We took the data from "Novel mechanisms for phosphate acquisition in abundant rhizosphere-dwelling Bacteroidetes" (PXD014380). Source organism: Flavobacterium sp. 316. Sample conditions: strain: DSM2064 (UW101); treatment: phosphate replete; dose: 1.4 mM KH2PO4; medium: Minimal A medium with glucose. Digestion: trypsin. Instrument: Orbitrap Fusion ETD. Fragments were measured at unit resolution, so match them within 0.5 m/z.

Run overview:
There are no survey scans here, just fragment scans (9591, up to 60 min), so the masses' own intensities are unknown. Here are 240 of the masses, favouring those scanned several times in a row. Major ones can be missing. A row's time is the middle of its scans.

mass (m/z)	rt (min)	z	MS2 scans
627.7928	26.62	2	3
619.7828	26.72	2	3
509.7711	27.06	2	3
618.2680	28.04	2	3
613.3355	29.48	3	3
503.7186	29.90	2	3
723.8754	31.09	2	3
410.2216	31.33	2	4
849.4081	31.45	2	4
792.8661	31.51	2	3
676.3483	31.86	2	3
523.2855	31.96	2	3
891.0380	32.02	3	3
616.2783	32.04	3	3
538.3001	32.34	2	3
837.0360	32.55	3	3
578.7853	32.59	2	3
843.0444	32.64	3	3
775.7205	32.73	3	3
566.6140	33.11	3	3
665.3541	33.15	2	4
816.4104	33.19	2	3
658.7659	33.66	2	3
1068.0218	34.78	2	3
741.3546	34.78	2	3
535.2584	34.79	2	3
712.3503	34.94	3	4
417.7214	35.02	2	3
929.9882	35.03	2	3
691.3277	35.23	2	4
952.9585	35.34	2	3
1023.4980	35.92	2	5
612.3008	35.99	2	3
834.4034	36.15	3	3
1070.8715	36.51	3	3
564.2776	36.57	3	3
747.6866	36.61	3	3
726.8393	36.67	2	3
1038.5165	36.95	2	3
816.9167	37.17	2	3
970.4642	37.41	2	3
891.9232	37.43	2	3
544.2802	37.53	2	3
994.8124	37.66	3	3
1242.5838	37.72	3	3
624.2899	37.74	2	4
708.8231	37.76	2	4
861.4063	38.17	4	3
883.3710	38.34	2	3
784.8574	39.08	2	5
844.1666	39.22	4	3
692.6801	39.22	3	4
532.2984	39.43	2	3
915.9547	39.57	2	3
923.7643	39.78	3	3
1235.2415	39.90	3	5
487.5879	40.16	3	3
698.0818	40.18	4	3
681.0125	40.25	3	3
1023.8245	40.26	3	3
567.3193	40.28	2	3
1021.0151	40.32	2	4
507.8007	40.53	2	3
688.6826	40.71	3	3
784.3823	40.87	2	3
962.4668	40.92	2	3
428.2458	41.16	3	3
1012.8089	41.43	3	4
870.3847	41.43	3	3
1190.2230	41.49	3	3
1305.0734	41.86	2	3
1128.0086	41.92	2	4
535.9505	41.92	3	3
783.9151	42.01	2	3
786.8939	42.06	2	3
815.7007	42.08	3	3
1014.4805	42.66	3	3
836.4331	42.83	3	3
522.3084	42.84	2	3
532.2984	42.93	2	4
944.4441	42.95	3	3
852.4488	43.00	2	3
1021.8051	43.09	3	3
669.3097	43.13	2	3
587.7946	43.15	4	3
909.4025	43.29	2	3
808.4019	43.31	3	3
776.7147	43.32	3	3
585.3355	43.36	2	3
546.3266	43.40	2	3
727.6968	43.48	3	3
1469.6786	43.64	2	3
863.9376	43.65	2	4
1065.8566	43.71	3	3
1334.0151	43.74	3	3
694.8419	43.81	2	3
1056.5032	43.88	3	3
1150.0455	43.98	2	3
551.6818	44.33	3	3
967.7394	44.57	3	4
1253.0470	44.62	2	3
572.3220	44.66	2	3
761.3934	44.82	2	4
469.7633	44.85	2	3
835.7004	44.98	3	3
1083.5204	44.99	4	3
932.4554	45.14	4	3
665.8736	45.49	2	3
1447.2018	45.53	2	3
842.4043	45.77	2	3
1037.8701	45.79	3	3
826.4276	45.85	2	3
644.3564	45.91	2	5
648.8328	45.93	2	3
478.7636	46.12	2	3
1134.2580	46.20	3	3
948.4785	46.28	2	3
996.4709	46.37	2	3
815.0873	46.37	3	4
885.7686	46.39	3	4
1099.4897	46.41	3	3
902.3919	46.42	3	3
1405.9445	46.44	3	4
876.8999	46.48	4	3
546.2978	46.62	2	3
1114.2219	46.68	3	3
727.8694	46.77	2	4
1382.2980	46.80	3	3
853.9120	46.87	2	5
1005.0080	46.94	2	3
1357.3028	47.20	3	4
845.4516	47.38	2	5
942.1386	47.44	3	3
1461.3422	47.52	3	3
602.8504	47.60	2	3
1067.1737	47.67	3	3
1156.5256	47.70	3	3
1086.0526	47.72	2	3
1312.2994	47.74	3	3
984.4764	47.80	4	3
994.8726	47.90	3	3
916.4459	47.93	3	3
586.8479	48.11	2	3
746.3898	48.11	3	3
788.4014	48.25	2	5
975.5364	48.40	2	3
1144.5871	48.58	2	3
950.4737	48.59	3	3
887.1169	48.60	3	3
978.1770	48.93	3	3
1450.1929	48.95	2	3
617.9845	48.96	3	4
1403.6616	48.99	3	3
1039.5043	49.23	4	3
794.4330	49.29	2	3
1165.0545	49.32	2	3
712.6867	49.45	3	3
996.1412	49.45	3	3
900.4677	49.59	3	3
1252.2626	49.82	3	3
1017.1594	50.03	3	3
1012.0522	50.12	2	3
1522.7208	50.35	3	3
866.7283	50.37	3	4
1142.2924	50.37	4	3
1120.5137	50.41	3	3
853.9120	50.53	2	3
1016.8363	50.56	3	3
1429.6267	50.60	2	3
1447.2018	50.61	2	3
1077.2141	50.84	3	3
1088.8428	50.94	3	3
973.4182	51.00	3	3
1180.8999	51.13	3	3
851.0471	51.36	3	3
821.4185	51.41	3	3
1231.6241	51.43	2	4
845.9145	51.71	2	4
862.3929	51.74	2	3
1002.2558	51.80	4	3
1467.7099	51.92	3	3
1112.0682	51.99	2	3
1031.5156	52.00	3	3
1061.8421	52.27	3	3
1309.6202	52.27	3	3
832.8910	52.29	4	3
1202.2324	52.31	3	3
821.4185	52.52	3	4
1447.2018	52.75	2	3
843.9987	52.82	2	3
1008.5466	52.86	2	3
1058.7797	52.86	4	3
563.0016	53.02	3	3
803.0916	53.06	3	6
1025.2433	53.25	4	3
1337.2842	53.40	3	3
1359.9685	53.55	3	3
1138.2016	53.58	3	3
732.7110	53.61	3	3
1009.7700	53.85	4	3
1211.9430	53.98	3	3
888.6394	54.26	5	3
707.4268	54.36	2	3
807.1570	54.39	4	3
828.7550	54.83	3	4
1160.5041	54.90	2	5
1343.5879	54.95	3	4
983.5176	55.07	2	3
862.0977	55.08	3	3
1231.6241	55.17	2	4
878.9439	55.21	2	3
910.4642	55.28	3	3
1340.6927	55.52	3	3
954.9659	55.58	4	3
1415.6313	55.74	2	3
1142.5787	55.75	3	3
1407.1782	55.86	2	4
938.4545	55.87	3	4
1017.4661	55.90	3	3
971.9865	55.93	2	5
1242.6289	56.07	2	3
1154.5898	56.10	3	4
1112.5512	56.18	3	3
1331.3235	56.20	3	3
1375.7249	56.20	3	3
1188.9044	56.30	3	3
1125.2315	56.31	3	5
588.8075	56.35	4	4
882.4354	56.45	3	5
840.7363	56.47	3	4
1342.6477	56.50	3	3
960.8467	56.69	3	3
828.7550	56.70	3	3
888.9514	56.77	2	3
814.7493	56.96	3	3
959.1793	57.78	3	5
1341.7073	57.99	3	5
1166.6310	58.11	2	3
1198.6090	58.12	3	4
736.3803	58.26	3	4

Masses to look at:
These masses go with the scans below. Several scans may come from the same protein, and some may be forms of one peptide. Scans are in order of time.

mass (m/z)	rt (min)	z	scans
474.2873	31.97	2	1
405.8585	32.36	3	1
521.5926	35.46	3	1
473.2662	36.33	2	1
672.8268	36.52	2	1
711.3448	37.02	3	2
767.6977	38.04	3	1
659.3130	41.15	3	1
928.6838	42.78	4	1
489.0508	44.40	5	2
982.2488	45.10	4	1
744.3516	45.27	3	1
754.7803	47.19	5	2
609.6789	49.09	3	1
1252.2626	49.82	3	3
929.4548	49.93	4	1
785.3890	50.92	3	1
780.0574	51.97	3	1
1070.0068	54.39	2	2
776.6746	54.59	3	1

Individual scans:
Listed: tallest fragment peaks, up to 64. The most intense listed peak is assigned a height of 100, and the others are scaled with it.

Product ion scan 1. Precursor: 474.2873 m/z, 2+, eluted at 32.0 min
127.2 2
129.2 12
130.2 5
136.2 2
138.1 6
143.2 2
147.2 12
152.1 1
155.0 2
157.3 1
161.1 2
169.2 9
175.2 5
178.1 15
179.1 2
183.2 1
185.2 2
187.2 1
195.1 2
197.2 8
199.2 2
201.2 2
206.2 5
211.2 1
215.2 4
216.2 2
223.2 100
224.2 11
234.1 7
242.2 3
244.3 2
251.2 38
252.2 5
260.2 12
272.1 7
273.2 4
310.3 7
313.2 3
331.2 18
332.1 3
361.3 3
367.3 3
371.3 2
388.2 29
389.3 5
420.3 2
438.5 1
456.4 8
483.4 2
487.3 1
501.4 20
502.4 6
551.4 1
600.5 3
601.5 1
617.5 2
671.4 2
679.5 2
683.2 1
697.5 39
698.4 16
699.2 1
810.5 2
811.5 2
Peptide call: HIPVIGPSK
Posterior probability: 99%
Protein: Phosphoribosylamine--glycine ligase (purD, A0ABY0LBZ9, Flavobacterium anhuiense)
Ions assigned:
y1	147.2
y3	331.2
y4	388.2
y5	501.4
y6	600.5
y7	697.5
b2	251.2
y1-H2O	129.2
y3-H2O	313.2
y5-H2O 2+	242.2
a2	223.2
y4 M+1	389.3
y5 M+1	502.4
y6 M+1	601.5
y7 M+1	698.4

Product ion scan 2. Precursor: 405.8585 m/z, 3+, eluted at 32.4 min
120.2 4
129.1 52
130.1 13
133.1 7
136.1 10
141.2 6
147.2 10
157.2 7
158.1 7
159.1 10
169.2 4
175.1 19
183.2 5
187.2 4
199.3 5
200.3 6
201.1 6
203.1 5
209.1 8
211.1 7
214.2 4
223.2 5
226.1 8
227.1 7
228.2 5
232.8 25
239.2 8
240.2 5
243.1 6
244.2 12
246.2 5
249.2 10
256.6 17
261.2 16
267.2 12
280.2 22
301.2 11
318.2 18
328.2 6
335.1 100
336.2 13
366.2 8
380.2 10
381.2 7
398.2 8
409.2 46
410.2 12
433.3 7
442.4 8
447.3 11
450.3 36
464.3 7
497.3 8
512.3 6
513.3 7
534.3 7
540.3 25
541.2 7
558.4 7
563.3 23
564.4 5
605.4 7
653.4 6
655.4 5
Peptide call: AAHEMILDC(cam)R
Posterior probability: 99%
Protein: Glycine dehydrogenase (decarboxylating) (gcvP, A0A444VWM7, Flavobacterium anhuiense)
Ions assigned:
y1	175.1
y2	335.1
y3	450.3
y4	563.3
b3	280.2
b4	409.2
b5	540.3
b6	653.4
y1-H2O	157.2
b6-H2O 2+ or y2-NH3	318.2
b4 M+1	410.2
b5 M+1	541.2
y4 M+1	564.4

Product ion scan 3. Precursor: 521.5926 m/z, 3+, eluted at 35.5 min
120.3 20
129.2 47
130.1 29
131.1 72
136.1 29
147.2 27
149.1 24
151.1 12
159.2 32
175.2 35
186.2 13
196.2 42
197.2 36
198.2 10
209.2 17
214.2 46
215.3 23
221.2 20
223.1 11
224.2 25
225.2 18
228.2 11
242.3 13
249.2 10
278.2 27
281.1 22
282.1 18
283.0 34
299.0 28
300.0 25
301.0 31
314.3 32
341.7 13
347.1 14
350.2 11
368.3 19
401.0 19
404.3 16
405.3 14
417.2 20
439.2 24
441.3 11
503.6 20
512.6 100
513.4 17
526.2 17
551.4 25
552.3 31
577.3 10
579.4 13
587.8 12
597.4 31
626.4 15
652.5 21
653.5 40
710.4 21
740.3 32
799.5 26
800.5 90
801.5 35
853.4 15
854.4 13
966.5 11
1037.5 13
Peptide call: SATEHAILNANYMK
Posterior probability: 90%
Protein: Glycine dehydrogenase (decarboxylating) (gcvP, A0A444VWM7, Flavobacterium anhuiense)
Ions assigned:
y1	147.2
y2	278.2
y3	441.3
y3 2+	221.2
y5	626.4
y6	740.3
y7	853.4
y8	966.5
y9	1037.5
y10 2+	587.8
y11 2+	652.5
b2	159.2
b5	526.2
b6	597.4
b7	710.4
y1-H2O	129.2
a2	131.1
Y immonium	136.1

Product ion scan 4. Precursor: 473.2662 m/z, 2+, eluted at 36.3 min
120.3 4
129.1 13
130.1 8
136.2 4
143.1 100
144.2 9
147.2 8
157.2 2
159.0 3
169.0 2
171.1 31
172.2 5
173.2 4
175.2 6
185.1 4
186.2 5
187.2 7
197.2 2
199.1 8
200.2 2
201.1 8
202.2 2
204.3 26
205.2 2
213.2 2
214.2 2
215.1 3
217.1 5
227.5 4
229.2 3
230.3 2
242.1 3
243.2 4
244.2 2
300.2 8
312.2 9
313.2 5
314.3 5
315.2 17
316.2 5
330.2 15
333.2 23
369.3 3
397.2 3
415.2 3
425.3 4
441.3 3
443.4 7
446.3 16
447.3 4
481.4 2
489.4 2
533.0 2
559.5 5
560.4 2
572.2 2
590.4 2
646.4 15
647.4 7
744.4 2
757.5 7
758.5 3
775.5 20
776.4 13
Peptide call: AVESLIEGK
Posterior probability: 75%
Lower-ranked matches: AVESLLEGK, probability 20%
I/L variants: identical fragment masses.
Protein: ATP-dependent 6-phosphofructokinase (pfkA, A0A1G5HEW4, Flavobacterium anhuiense)
Ions assigned (top candidate):
y1	147.2
y2	204.3
y3	333.2
y4	446.3
y6	646.4
y7	775.5
b2	171.1
b3	300.2
y1-H2O	129.1
y2-H2O	186.2
y2-NH3	187.2
y3-H2O	315.2
b4-H2O	369.3
a2	143.1
y4 M+1	447.3
y6 M+1	647.4
y7 M+1	776.4

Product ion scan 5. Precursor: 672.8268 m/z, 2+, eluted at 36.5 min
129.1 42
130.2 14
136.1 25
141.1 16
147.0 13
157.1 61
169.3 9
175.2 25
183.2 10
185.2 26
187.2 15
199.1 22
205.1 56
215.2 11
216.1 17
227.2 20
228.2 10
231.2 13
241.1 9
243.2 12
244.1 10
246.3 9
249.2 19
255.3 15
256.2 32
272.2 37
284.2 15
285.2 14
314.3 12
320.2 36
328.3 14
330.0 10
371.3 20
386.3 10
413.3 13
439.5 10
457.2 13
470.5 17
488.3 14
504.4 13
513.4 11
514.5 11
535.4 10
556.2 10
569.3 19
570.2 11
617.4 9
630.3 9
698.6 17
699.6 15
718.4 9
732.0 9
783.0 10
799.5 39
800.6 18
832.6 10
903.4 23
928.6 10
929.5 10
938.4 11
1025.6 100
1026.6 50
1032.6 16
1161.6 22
Peptide call: M(ox)GDPETEVVVPR
Posterior probability: 99%
Protein: Phosphoribosylamine--glycine ligase (purD, A0ABY0LBZ9, Flavobacterium anhuiense)
Ions assigned:
y1	175.2
y2	272.2
y3	371.3
y4	470.5
y5	569.3
y6	698.6
y7	799.5
y8	928.6
y9	1025.6
y9 2+	513.4
b2	205.1
b3	320.2
y1-H2O	157.1
y7 M+1	800.6
y9 M+1	1026.6

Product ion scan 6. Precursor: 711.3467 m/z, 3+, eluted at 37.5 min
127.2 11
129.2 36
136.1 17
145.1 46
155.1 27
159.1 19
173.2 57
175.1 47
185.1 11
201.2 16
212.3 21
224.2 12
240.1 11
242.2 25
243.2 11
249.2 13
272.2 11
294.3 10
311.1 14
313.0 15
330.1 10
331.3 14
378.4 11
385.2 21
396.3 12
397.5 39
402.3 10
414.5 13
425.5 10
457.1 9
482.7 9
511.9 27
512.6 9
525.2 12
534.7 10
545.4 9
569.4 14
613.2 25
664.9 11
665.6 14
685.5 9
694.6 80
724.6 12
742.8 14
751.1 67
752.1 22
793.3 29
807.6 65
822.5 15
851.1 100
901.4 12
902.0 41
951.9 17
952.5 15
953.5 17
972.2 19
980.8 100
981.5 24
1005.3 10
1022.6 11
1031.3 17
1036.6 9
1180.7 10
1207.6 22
Peptide call: ATGTTSILYSDNDEYVARR
Posterior probability: 99%
Protein: Putative alpha amylase (NU08_1190, A0A444W0V6, Flavobacterium anhuiense)
Ions assigned:
y1	175.1
y3	402.3
y6	793.3
y6 2+	397.5
y8	1022.6
y8 2+	511.9
y9 2+	569.4
y11 2+	694.6
y12 2+	751.1
y13 2+	807.6
y14 2+	851.1
y16 2+	951.9
y17 2+	980.8
y18 2+	1031.3
b2	173.2
y3-NH3	385.2
b2-H2O	155.1
a2	145.1
y2 or b4	331.3
b12 2+ or y10 2+	613.2
b17 2+ or y15 2+	901.4
Y immonium	136.1

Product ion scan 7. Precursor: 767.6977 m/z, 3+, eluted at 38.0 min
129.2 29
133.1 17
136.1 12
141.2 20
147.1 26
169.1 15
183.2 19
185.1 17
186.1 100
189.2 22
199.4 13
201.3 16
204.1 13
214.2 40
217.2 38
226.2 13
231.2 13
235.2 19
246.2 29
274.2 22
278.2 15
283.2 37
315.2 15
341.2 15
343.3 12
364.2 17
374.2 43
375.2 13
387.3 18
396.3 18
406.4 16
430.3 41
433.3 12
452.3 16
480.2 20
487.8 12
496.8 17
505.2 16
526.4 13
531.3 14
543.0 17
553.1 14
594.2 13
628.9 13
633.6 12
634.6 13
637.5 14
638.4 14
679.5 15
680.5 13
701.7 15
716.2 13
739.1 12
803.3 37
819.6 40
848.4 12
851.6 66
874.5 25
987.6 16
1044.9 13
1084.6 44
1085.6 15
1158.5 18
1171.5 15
Peptide call: NVC(cam)LIPSSAHGTNPASAAM(ox)AGMK
Posterior probability: 90%
Protein: Glycine dehydrogenase (decarboxylating) (gcvP, A0A444VWM7, Flavobacterium anhuiense)
Ions assigned:
y1	147.1
y2	278.2
y4	406.4
y5	553.1
y17 2+	803.3
y18 2+	851.6
y21 2+	1044.9
b2	214.2
b3	374.2
y1-H2O	129.2
a2	186.1
b3 M+1	375.2

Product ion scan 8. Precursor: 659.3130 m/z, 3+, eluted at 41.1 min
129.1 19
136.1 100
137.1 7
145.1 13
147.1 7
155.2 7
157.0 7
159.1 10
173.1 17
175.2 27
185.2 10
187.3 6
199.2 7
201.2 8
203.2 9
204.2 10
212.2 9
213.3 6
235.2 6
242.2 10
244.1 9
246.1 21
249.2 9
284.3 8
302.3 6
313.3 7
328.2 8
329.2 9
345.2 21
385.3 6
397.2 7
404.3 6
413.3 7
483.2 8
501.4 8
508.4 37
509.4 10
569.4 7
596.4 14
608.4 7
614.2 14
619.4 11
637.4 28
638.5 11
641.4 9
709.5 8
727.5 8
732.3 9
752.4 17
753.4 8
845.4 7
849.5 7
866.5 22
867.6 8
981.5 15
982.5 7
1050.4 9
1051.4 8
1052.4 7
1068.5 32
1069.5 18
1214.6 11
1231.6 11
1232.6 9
Relative to scan 6, the neutral mass is about 156.10 Da lighter. Recurring here: that scan's b2 and y1. Shifted by that mass: that scan's y3 to 246.1 (y2 here), y6 to 637.4 (y5 here), y8 to 866.5 (y7 here).
Peptide call: ATGTTSILYSDNDEYVAR
Posterior probability: 99%
Protein: Putative alpha amylase (NU08_1190, A0A444W0V6, Flavobacterium anhuiense)
Ions assigned:
y1	175.2
y2	246.1
y3	345.2
y4	508.4
y5	637.4
y6	752.4
y7	866.5
y8	981.5
y9	1068.5
y10	1231.6
b2	173.1
y5-H2O	619.4
y7-NH3	849.5
y9-H2O	1050.4
b2-H2O	155.2
b3-H2O	212.2
b4-H2O	313.3
b6-H2O	501.4
b8-H2O	727.5
a2	145.1
a5	404.3
Y immonium	136.1
y4 M+1	509.4
y5 M+1	638.5
y6 M+1	753.4
y7 M+1	867.6
y8 M+1	982.5
y9 M+1	1069.5
y10 M+1	1232.6

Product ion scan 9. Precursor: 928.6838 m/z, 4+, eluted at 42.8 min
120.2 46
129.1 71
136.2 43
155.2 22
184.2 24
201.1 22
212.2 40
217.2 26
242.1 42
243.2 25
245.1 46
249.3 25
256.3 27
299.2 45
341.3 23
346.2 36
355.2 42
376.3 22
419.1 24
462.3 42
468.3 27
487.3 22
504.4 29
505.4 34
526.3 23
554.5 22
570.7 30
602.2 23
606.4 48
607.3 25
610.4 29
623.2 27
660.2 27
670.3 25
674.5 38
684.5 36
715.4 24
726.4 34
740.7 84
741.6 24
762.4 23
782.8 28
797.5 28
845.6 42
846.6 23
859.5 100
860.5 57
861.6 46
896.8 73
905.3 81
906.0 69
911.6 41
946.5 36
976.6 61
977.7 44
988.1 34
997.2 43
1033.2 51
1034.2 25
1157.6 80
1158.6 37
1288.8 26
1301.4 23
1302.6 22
Peptide call: FAGC(cam)YHGHSDSFLIQAGSGAVTFGSPNSPGVTEGTAK
Posterior probability: 90%
Protein: Glutamate-1-semialdehyde 2,1-aminomutase (hemL, A0A444W1M3, Flavobacterium anhuiense)
Ions assigned:
y4	376.3
y5	505.4
y6	606.4
y8	762.4
y9	859.5
y10	946.5
y12	1157.6
y13 2+	623.2
y14	1301.4
b11 2+	610.4
b19 2+	997.2
y1-H2O	129.1
y5-H2O	487.3
b2-H2O or y2-NH3	201.1
F immonium	120.2
Y immonium	136.2
y6 M+1	607.3
y12 M+1	1158.6
y14 M+1	1302.6

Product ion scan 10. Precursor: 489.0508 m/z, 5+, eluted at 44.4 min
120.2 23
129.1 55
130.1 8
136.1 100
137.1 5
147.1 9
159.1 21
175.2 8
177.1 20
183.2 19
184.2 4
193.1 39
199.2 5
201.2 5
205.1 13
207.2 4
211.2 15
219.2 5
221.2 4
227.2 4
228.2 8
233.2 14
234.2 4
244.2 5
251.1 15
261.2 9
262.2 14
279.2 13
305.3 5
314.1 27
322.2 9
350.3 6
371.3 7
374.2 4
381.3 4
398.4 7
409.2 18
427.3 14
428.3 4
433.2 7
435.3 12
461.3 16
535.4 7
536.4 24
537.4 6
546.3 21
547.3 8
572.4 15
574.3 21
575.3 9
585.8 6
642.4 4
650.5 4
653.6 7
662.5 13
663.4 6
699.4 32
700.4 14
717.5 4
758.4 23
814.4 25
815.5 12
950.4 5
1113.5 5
Peptide call: IPTDFIGFVKPLYGNEDHHNK
Posterior probability: 99%
Protein: Glucose-6-phosphate isomerase (pgi, A0AAC9D3M2, Flavobacterium anhuiense)
Ions assigned:
y1	147.1
y2	261.2
y3	398.4
y4	535.4
y5	650.5
y8	950.4
y9	1113.5
y11 2+	662.5
y15 3+	585.8
b2	211.2
b4	427.3
b5	574.3
y1-H2O	129.1
y2-NH3	244.2
y12-H2O 2+	717.5
b2-H2O	193.1
b4-H2O	409.2
a2	183.2
a5	546.3
F immonium	120.2
Y immonium	136.1
b4 M+1	428.3
b5 M+1	575.3

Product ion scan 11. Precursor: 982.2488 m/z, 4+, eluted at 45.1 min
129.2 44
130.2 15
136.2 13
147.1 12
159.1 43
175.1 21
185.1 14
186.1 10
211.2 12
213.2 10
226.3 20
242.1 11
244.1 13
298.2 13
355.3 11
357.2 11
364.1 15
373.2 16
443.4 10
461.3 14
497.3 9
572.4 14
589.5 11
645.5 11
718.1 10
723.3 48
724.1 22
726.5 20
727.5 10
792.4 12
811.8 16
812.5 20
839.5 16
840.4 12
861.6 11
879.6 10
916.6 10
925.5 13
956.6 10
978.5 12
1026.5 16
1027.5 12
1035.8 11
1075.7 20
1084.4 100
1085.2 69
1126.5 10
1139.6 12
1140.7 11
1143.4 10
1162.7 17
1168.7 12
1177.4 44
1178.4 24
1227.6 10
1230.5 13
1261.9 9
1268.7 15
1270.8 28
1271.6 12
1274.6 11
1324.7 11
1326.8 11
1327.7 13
Peptide call: DGKPVNYQTGTIIWGEPGTNSQHAFFQLIHQGTKR
Posterior probability: 90%
Protein: Glucose-6-phosphate isomerase (pgi, A0AAC9D3M2, Flavobacterium anhuiense)
Ions assigned:
y1	175.1
y4	461.3
y5	589.5
y6	726.5
y7	839.5
y10	1227.6
y18 2+	1035.8
y19 2+	1084.4
y19 3+	723.3
y21 2+	1177.4
y23 2+	1326.8
b5	497.3
b12	1274.6
y5-NH3 or b11-H2O 2+	572.4
y16 2+ or y25 3+	956.6
Y immonium	136.2
W immonium	159.1
y6 M+1	727.5

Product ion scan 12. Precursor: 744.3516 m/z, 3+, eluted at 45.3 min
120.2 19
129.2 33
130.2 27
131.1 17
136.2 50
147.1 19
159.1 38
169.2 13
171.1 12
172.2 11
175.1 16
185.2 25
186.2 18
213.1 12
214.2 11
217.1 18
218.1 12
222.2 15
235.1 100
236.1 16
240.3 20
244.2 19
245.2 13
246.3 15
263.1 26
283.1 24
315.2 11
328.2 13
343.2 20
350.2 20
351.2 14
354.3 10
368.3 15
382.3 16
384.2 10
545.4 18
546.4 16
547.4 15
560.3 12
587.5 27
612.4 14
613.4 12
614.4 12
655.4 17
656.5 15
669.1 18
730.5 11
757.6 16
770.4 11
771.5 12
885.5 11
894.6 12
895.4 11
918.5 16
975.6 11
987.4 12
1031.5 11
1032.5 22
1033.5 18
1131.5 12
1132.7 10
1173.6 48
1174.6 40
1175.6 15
Peptide call: DFTGNSSWYPTTQADKWVK
Posterior probability: 90%
Protein: a variant or close relative of Putative alpha amylase (NU08_1190, A0A444W0V6, Flavobacterium anhuiense)
Ions assigned:
y1	147.1
y2	246.3
y4	560.3
y8	975.6
y10	1173.6
y10 2+	587.5
y11 2+	669.1
b2	263.1
y1-H2O	129.2
a2	235.1
F immonium	120.2
Y immonium	136.2
W immonium	159.1
y10 M+1	1174.6

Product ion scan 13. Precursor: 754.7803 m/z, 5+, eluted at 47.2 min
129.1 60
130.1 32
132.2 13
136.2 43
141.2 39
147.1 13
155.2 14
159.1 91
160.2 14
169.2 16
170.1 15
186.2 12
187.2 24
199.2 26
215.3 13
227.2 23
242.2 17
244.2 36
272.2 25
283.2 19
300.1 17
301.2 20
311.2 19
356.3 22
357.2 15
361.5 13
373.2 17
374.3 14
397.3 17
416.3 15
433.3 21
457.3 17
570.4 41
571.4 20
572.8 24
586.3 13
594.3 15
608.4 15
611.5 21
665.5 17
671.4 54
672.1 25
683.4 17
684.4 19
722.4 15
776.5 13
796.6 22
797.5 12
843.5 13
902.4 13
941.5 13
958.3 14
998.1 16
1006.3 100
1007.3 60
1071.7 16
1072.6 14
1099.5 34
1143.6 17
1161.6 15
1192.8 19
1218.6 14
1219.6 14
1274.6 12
Against scan 11, the neutral mass is about 156.10 Da lighter. Recurring here: scan 11's b12. Moved by the same mass, divided by the ion's charge: scan 11's y5 to 433.3 (y4 here), y6 to 570.4 (y5 here), y7 to 683.4 (y6 here), y10 to 1071.7 (y9 here), y19 2+ to 1006.3 (y18 2+ here).
Peptide call: DGKPVNYQTGTIIWGEPGTNSQHAFFQLIHQGTK
Posterior probability: 90%
Protein: Glucose-6-phosphate isomerase (pgi, A0AAC9D3M2, Flavobacterium anhuiense)
Ions assigned:
y1	147.1
y4	433.3
y5	570.4
y6	683.4
y7	796.6
y9	1071.7
y18 2+	1006.3
y18 3+	671.4
b3	301.2
b6	611.5
b8	902.4
b11	1161.6
b12	1274.6
y1-H2O	129.1
y4-NH3	416.3
b2-H2O	155.2
b3-H2O	283.2
b11-H2O	1143.6
y20 2+ or b21-H2O 2+	1099.5
Y immonium	136.2
W immonium	159.1
y5 M+1	571.4
y7 M+1	797.5
y9 M+1	1072.6

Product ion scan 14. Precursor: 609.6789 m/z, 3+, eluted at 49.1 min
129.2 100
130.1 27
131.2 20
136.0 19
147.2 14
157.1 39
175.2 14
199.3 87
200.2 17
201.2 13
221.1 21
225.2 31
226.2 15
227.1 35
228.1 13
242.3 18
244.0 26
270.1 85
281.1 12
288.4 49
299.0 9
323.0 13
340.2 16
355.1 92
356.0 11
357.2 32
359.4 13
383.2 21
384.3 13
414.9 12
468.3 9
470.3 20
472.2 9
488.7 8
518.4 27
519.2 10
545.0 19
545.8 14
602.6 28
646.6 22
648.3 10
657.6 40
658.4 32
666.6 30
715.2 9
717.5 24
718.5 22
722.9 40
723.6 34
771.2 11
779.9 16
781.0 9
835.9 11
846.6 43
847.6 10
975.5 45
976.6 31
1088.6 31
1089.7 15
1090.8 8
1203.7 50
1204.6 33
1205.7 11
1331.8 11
Peptide call: GVLIIQDLEEAKTELR
Posterior probability: 99%
Protein: Phosphoribosylamine--glycine ligase (purD, A0ABY0LBZ9, Flavobacterium anhuiense)
Ions assigned:
y1	175.2
y2	288.4
y4	518.4
y6	717.5
y6 2+	359.4
y7	846.6
y8	975.5
y8 2+	488.7
y9	1088.6
y9 2+	545.0
y10	1203.7
y10 2+	602.6
y11	1331.8
y11 2+	666.6
y12 2+	722.9
y14 2+	835.9
b2	157.1
b3	270.1
b4	383.2
a2	129.2
a3	242.3
y5 or b12-H2O 2+	646.6
y7 M+1	847.6
y8 M+1	976.6
y9 M+1	1089.7
y10 M+1	1204.6

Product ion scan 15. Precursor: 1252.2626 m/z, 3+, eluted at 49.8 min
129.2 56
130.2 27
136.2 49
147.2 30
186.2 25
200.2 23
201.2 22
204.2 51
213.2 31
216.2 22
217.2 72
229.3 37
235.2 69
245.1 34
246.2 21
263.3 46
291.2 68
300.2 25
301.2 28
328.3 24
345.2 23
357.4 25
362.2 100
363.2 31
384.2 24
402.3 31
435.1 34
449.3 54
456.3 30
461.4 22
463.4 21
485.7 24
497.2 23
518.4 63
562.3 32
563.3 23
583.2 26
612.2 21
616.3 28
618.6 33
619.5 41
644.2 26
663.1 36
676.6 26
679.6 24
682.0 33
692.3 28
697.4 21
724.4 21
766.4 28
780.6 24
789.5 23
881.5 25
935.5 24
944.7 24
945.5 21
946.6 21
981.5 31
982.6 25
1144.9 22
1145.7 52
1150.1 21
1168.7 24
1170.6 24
Peptide call: VYADIVINHNSGGQSEANPFTGTNTWTNFTGVASGK
Posterior probability: 90%
Protein: Putative alpha amylase (NU08_1190, A0A444W0V6, Flavobacterium anhuiense)
Ions assigned:
y1	147.2
y2	204.2
y3	291.2
y4	362.2
y5	461.4
y6	518.4
y7	619.5
y8	766.4
y10	981.5
b2	263.3
b4	449.3
b5	562.3
b18 2+	935.5
y1-H2O	129.2
y2-H2O	186.2
y4-NH3	345.2
a2	235.2
Y immonium	136.2
y4 M+1	363.2

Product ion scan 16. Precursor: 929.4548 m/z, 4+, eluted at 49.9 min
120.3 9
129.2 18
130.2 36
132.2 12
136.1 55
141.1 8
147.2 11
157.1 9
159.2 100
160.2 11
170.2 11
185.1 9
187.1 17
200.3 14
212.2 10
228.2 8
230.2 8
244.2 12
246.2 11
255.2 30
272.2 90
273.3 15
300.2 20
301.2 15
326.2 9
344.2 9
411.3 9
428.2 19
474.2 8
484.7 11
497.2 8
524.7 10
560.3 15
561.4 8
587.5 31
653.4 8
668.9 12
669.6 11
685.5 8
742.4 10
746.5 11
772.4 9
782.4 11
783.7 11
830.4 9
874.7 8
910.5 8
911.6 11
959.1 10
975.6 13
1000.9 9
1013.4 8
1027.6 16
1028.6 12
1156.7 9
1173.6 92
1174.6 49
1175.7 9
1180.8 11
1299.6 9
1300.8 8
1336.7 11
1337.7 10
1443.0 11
Relative to scan 12, the neutral mass is about 1483.76 Da heavier. The peaks in common include that scan's y1, y2, y4, y8, y10, y10 2+ and y11 2+.
Peptide call: WIQTNWANTQIKDFTGNSSWYPTTQADKWVK
Posterior probability: 90%
Protein: a variant or close relative of Putative alpha amylase (NU08_1190, A0A444W0V6, Flavobacterium anhuiense)
Ions assigned:
y1	147.2
y2	246.2
y4	560.3
y6	746.5
y8	975.6
y10	1173.6
y10 2+	587.5
y11	1336.7
y11 2+	668.9
y22 2+	1300.8
b2	300.2
b3	428.2
y1-H2O	129.2
y1-NH3	130.2
y2-H2O	228.2
a2	272.2
Y immonium	136.1
W immonium	159.2
y4 M+1	561.4
y10 M+1	1174.6
y11 M+1	1337.7

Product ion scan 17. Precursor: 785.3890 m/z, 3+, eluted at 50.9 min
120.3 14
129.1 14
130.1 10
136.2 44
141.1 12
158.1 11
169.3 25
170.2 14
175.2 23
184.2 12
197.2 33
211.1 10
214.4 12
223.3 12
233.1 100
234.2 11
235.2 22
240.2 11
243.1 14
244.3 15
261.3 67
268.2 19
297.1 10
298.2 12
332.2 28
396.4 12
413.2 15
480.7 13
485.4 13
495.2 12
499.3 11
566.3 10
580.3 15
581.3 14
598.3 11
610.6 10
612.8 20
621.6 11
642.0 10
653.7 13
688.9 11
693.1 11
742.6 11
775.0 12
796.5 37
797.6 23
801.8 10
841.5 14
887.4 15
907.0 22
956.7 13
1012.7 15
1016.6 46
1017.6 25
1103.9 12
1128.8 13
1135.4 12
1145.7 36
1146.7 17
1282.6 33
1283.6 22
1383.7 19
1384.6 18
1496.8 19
Peptide call: M(ox)LAYSYILTHEGYPTIFYR
Posterior probability: 99%
Protein: Putative alpha amylase (NU08_1190, A0A444W0V6, Flavobacterium anhuiense)
Ions assigned:
y1	175.2
y3	485.4
y4	598.3
y6	796.5
y8	1016.6
y9	1145.7
y10	1282.6
y10 2+	642.0
y11	1383.7
y12	1496.8
y14 2+	887.4
b2	261.3
b3	332.2
b4	495.2
y1-NH3	158.1
y4-H2O	580.3
a2	233.1
b2-H2O or y3 2+	243.1
F immonium	120.3
Y immonium	136.2
y6 M+1	797.6
y8 M+1	1017.6
y9 M+1	1146.7
y10 M+1	1283.6
y11 M+1	1384.6

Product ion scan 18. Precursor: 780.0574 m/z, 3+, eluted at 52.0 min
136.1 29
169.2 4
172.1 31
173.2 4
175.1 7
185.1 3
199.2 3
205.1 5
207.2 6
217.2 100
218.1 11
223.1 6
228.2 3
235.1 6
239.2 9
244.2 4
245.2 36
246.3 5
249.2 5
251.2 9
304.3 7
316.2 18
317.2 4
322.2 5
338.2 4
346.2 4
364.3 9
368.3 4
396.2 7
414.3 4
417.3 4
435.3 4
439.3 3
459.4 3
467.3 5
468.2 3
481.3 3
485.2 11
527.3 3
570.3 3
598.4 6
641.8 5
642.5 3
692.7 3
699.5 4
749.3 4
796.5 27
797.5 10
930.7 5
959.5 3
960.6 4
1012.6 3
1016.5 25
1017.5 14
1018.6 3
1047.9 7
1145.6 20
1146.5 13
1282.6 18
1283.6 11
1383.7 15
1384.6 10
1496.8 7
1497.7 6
Against scan 17, this peptide measures about 15.99 Da lighter. The peaks in common include that scan's y4, y6, y8, y9, y10, y10 2+, y11 and y12. Moved by the same mass: that scan's b2 to 245.2, b3 to 316.2.
Peptide call: MLAYSYILTHEGYPTIFYR
Posterior probability: 99%
Protein: Putative alpha amylase (NU08_1190, A0A444W0V6, Flavobacterium anhuiense)
Ions assigned:
y1	175.1
y2	338.2
y3	485.2
y4	598.4
y5	699.5
y6	796.5
y7	959.5
y8	1016.5
y9	1145.6
y10	1282.6
y10 2+	641.8
y11	1383.7
y12	1496.8
y15 2+	930.7
b2	245.2
b3	316.2
y3-H2O	467.3
a2	217.2
Y immonium	136.1
y6 M+1	797.5
y8 M+1	1017.5
y9 M+1	1146.5
y10 M+1	1283.6
y11 M+1	1384.6
y12 M+1	1497.7

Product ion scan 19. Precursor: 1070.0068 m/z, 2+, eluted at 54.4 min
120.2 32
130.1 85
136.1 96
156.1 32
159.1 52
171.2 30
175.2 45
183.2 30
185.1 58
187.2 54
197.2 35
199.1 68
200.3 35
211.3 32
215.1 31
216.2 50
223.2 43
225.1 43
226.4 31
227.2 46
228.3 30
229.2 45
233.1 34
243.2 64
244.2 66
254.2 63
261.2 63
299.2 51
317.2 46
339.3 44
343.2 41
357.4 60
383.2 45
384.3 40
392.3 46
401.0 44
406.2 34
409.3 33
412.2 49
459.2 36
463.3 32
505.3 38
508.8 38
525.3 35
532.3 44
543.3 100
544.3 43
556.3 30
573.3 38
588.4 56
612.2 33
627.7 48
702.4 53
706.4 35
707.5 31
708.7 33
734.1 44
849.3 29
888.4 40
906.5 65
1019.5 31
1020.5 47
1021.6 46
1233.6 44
Peptide call: none found

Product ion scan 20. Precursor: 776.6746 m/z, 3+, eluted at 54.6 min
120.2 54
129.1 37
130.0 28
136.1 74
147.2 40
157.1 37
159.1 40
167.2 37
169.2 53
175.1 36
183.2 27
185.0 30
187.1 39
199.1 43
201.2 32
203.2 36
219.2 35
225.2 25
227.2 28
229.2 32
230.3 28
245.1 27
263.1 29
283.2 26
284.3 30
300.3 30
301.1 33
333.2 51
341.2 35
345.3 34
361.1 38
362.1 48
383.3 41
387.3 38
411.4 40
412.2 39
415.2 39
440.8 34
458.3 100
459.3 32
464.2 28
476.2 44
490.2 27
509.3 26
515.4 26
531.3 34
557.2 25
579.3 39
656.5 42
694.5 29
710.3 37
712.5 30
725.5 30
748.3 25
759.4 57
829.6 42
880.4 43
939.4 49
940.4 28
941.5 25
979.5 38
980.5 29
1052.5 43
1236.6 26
Peptide call: MNDAFDGNNLALLNDDMMWK
Posterior probability: 99%
Protein: Putative alpha amylase (NU08_1190, A0A444W0V6, Flavobacterium anhuiense)
Ions assigned:
y1	147.2
y2	333.2
y2 2+	167.2
y3	464.2
y5	710.3
y7	939.4
y8	1052.5
y10	1236.6
b3	361.1
b5	579.3
b9	979.5
b9 2+	490.2
b4-NH3	415.2
F immonium	120.2
W immonium	159.1
y7 M+1	940.4
b9 M+1	980.5

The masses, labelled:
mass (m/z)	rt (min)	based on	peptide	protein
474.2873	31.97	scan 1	HIPVIGPSK	purD
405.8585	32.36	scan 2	AAHEMILDC(cam)R	gcvP
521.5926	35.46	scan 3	SATEHAILNANYMK	gcvP
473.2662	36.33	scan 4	AVESLIEGK (I or L uncertain)	pfkA
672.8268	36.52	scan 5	M(ox)GDPETEVVVPR	purD
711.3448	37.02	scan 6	ATGTTSILYSDNDEYVARR	Putative alpha amylase (A0A444W0V6)
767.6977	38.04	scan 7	NVC(cam)LIPSSAHGTNPASAAM(ox)AGMK	gcvP
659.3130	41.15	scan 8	ATGTTSILYSDNDEYVAR	Putative alpha amylase (A0A444W0V6)
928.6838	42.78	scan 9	FAGC(cam)YHGHSDSFLIQAGSGAVTFGSPNSPGVTEGTAK	hemL
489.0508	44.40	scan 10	IPTDFIGFVKPLYGNEDHHNK	pgi
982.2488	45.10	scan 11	DGKPVNYQTGTIIWGEPGTNSQHAFFQLIHQGTKR	pgi
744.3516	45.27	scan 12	DFTGNSSWYPTTQADKWVK	a variant or close relative of Putative alpha amylase (A0A444W0V6)
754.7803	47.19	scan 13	DGKPVNYQTGTIIWGEPGTNSQHAFFQLIHQGTK	pgi
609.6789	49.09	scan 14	GVLIIQDLEEAKTELR	purD
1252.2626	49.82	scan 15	VYADIVINHNSGGQSEANPFTGTNTWTNFTGVASGK	Putative alpha amylase (A0A444W0V6)
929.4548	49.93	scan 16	WIQTNWANTQIKDFTGNSSWYPTTQADKWVK	a variant or close relative of Putative alpha amylase (A0A444W0V6)
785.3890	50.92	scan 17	M(ox)LAYSYILTHEGYPTIFYR	Putative alpha amylase (A0A444W0V6)
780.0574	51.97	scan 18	MLAYSYILTHEGYPTIFYR	Putative alpha amylase (A0A444W0V6)
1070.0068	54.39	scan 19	unknown	-
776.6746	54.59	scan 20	MNDAFDGNNLALLNDDMMWK	Putative alpha amylase (A0A444W0V6)

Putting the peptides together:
- Scans 1, 5 and 14: 3 peptides of Phosphoribosylamine--glycine ligase (purD, A0ABY0LBZ9, Flavobacterium anhuiense). These scans cover residues 90-98, 158-173 and 294-305 of its 424 residues.
- Scans 2, 3 and 7: 3 peptides of Glycine dehydrogenase (decarboxylating) (gcvP, A0A444VWM7, Flavobacterium anhuiense). These scans cover residues 588-610, 771-784 and 802-811 of its 949 residues.
- Scans 6, 8, 12, 15, 16, 17, 18 and 20: 7 peptides of Putative alpha amylase (NU08_1190, A0A444W0V6, Flavobacterium anhuiense) or of its close relatives.
- Scans 10, 11 and 13: 3 peptides of Glucose-6-phosphate isomerase (pgi, A0AAC9D3M2, Flavobacterium anhuiense). These scans cover residues 364-419 of its 547 residues.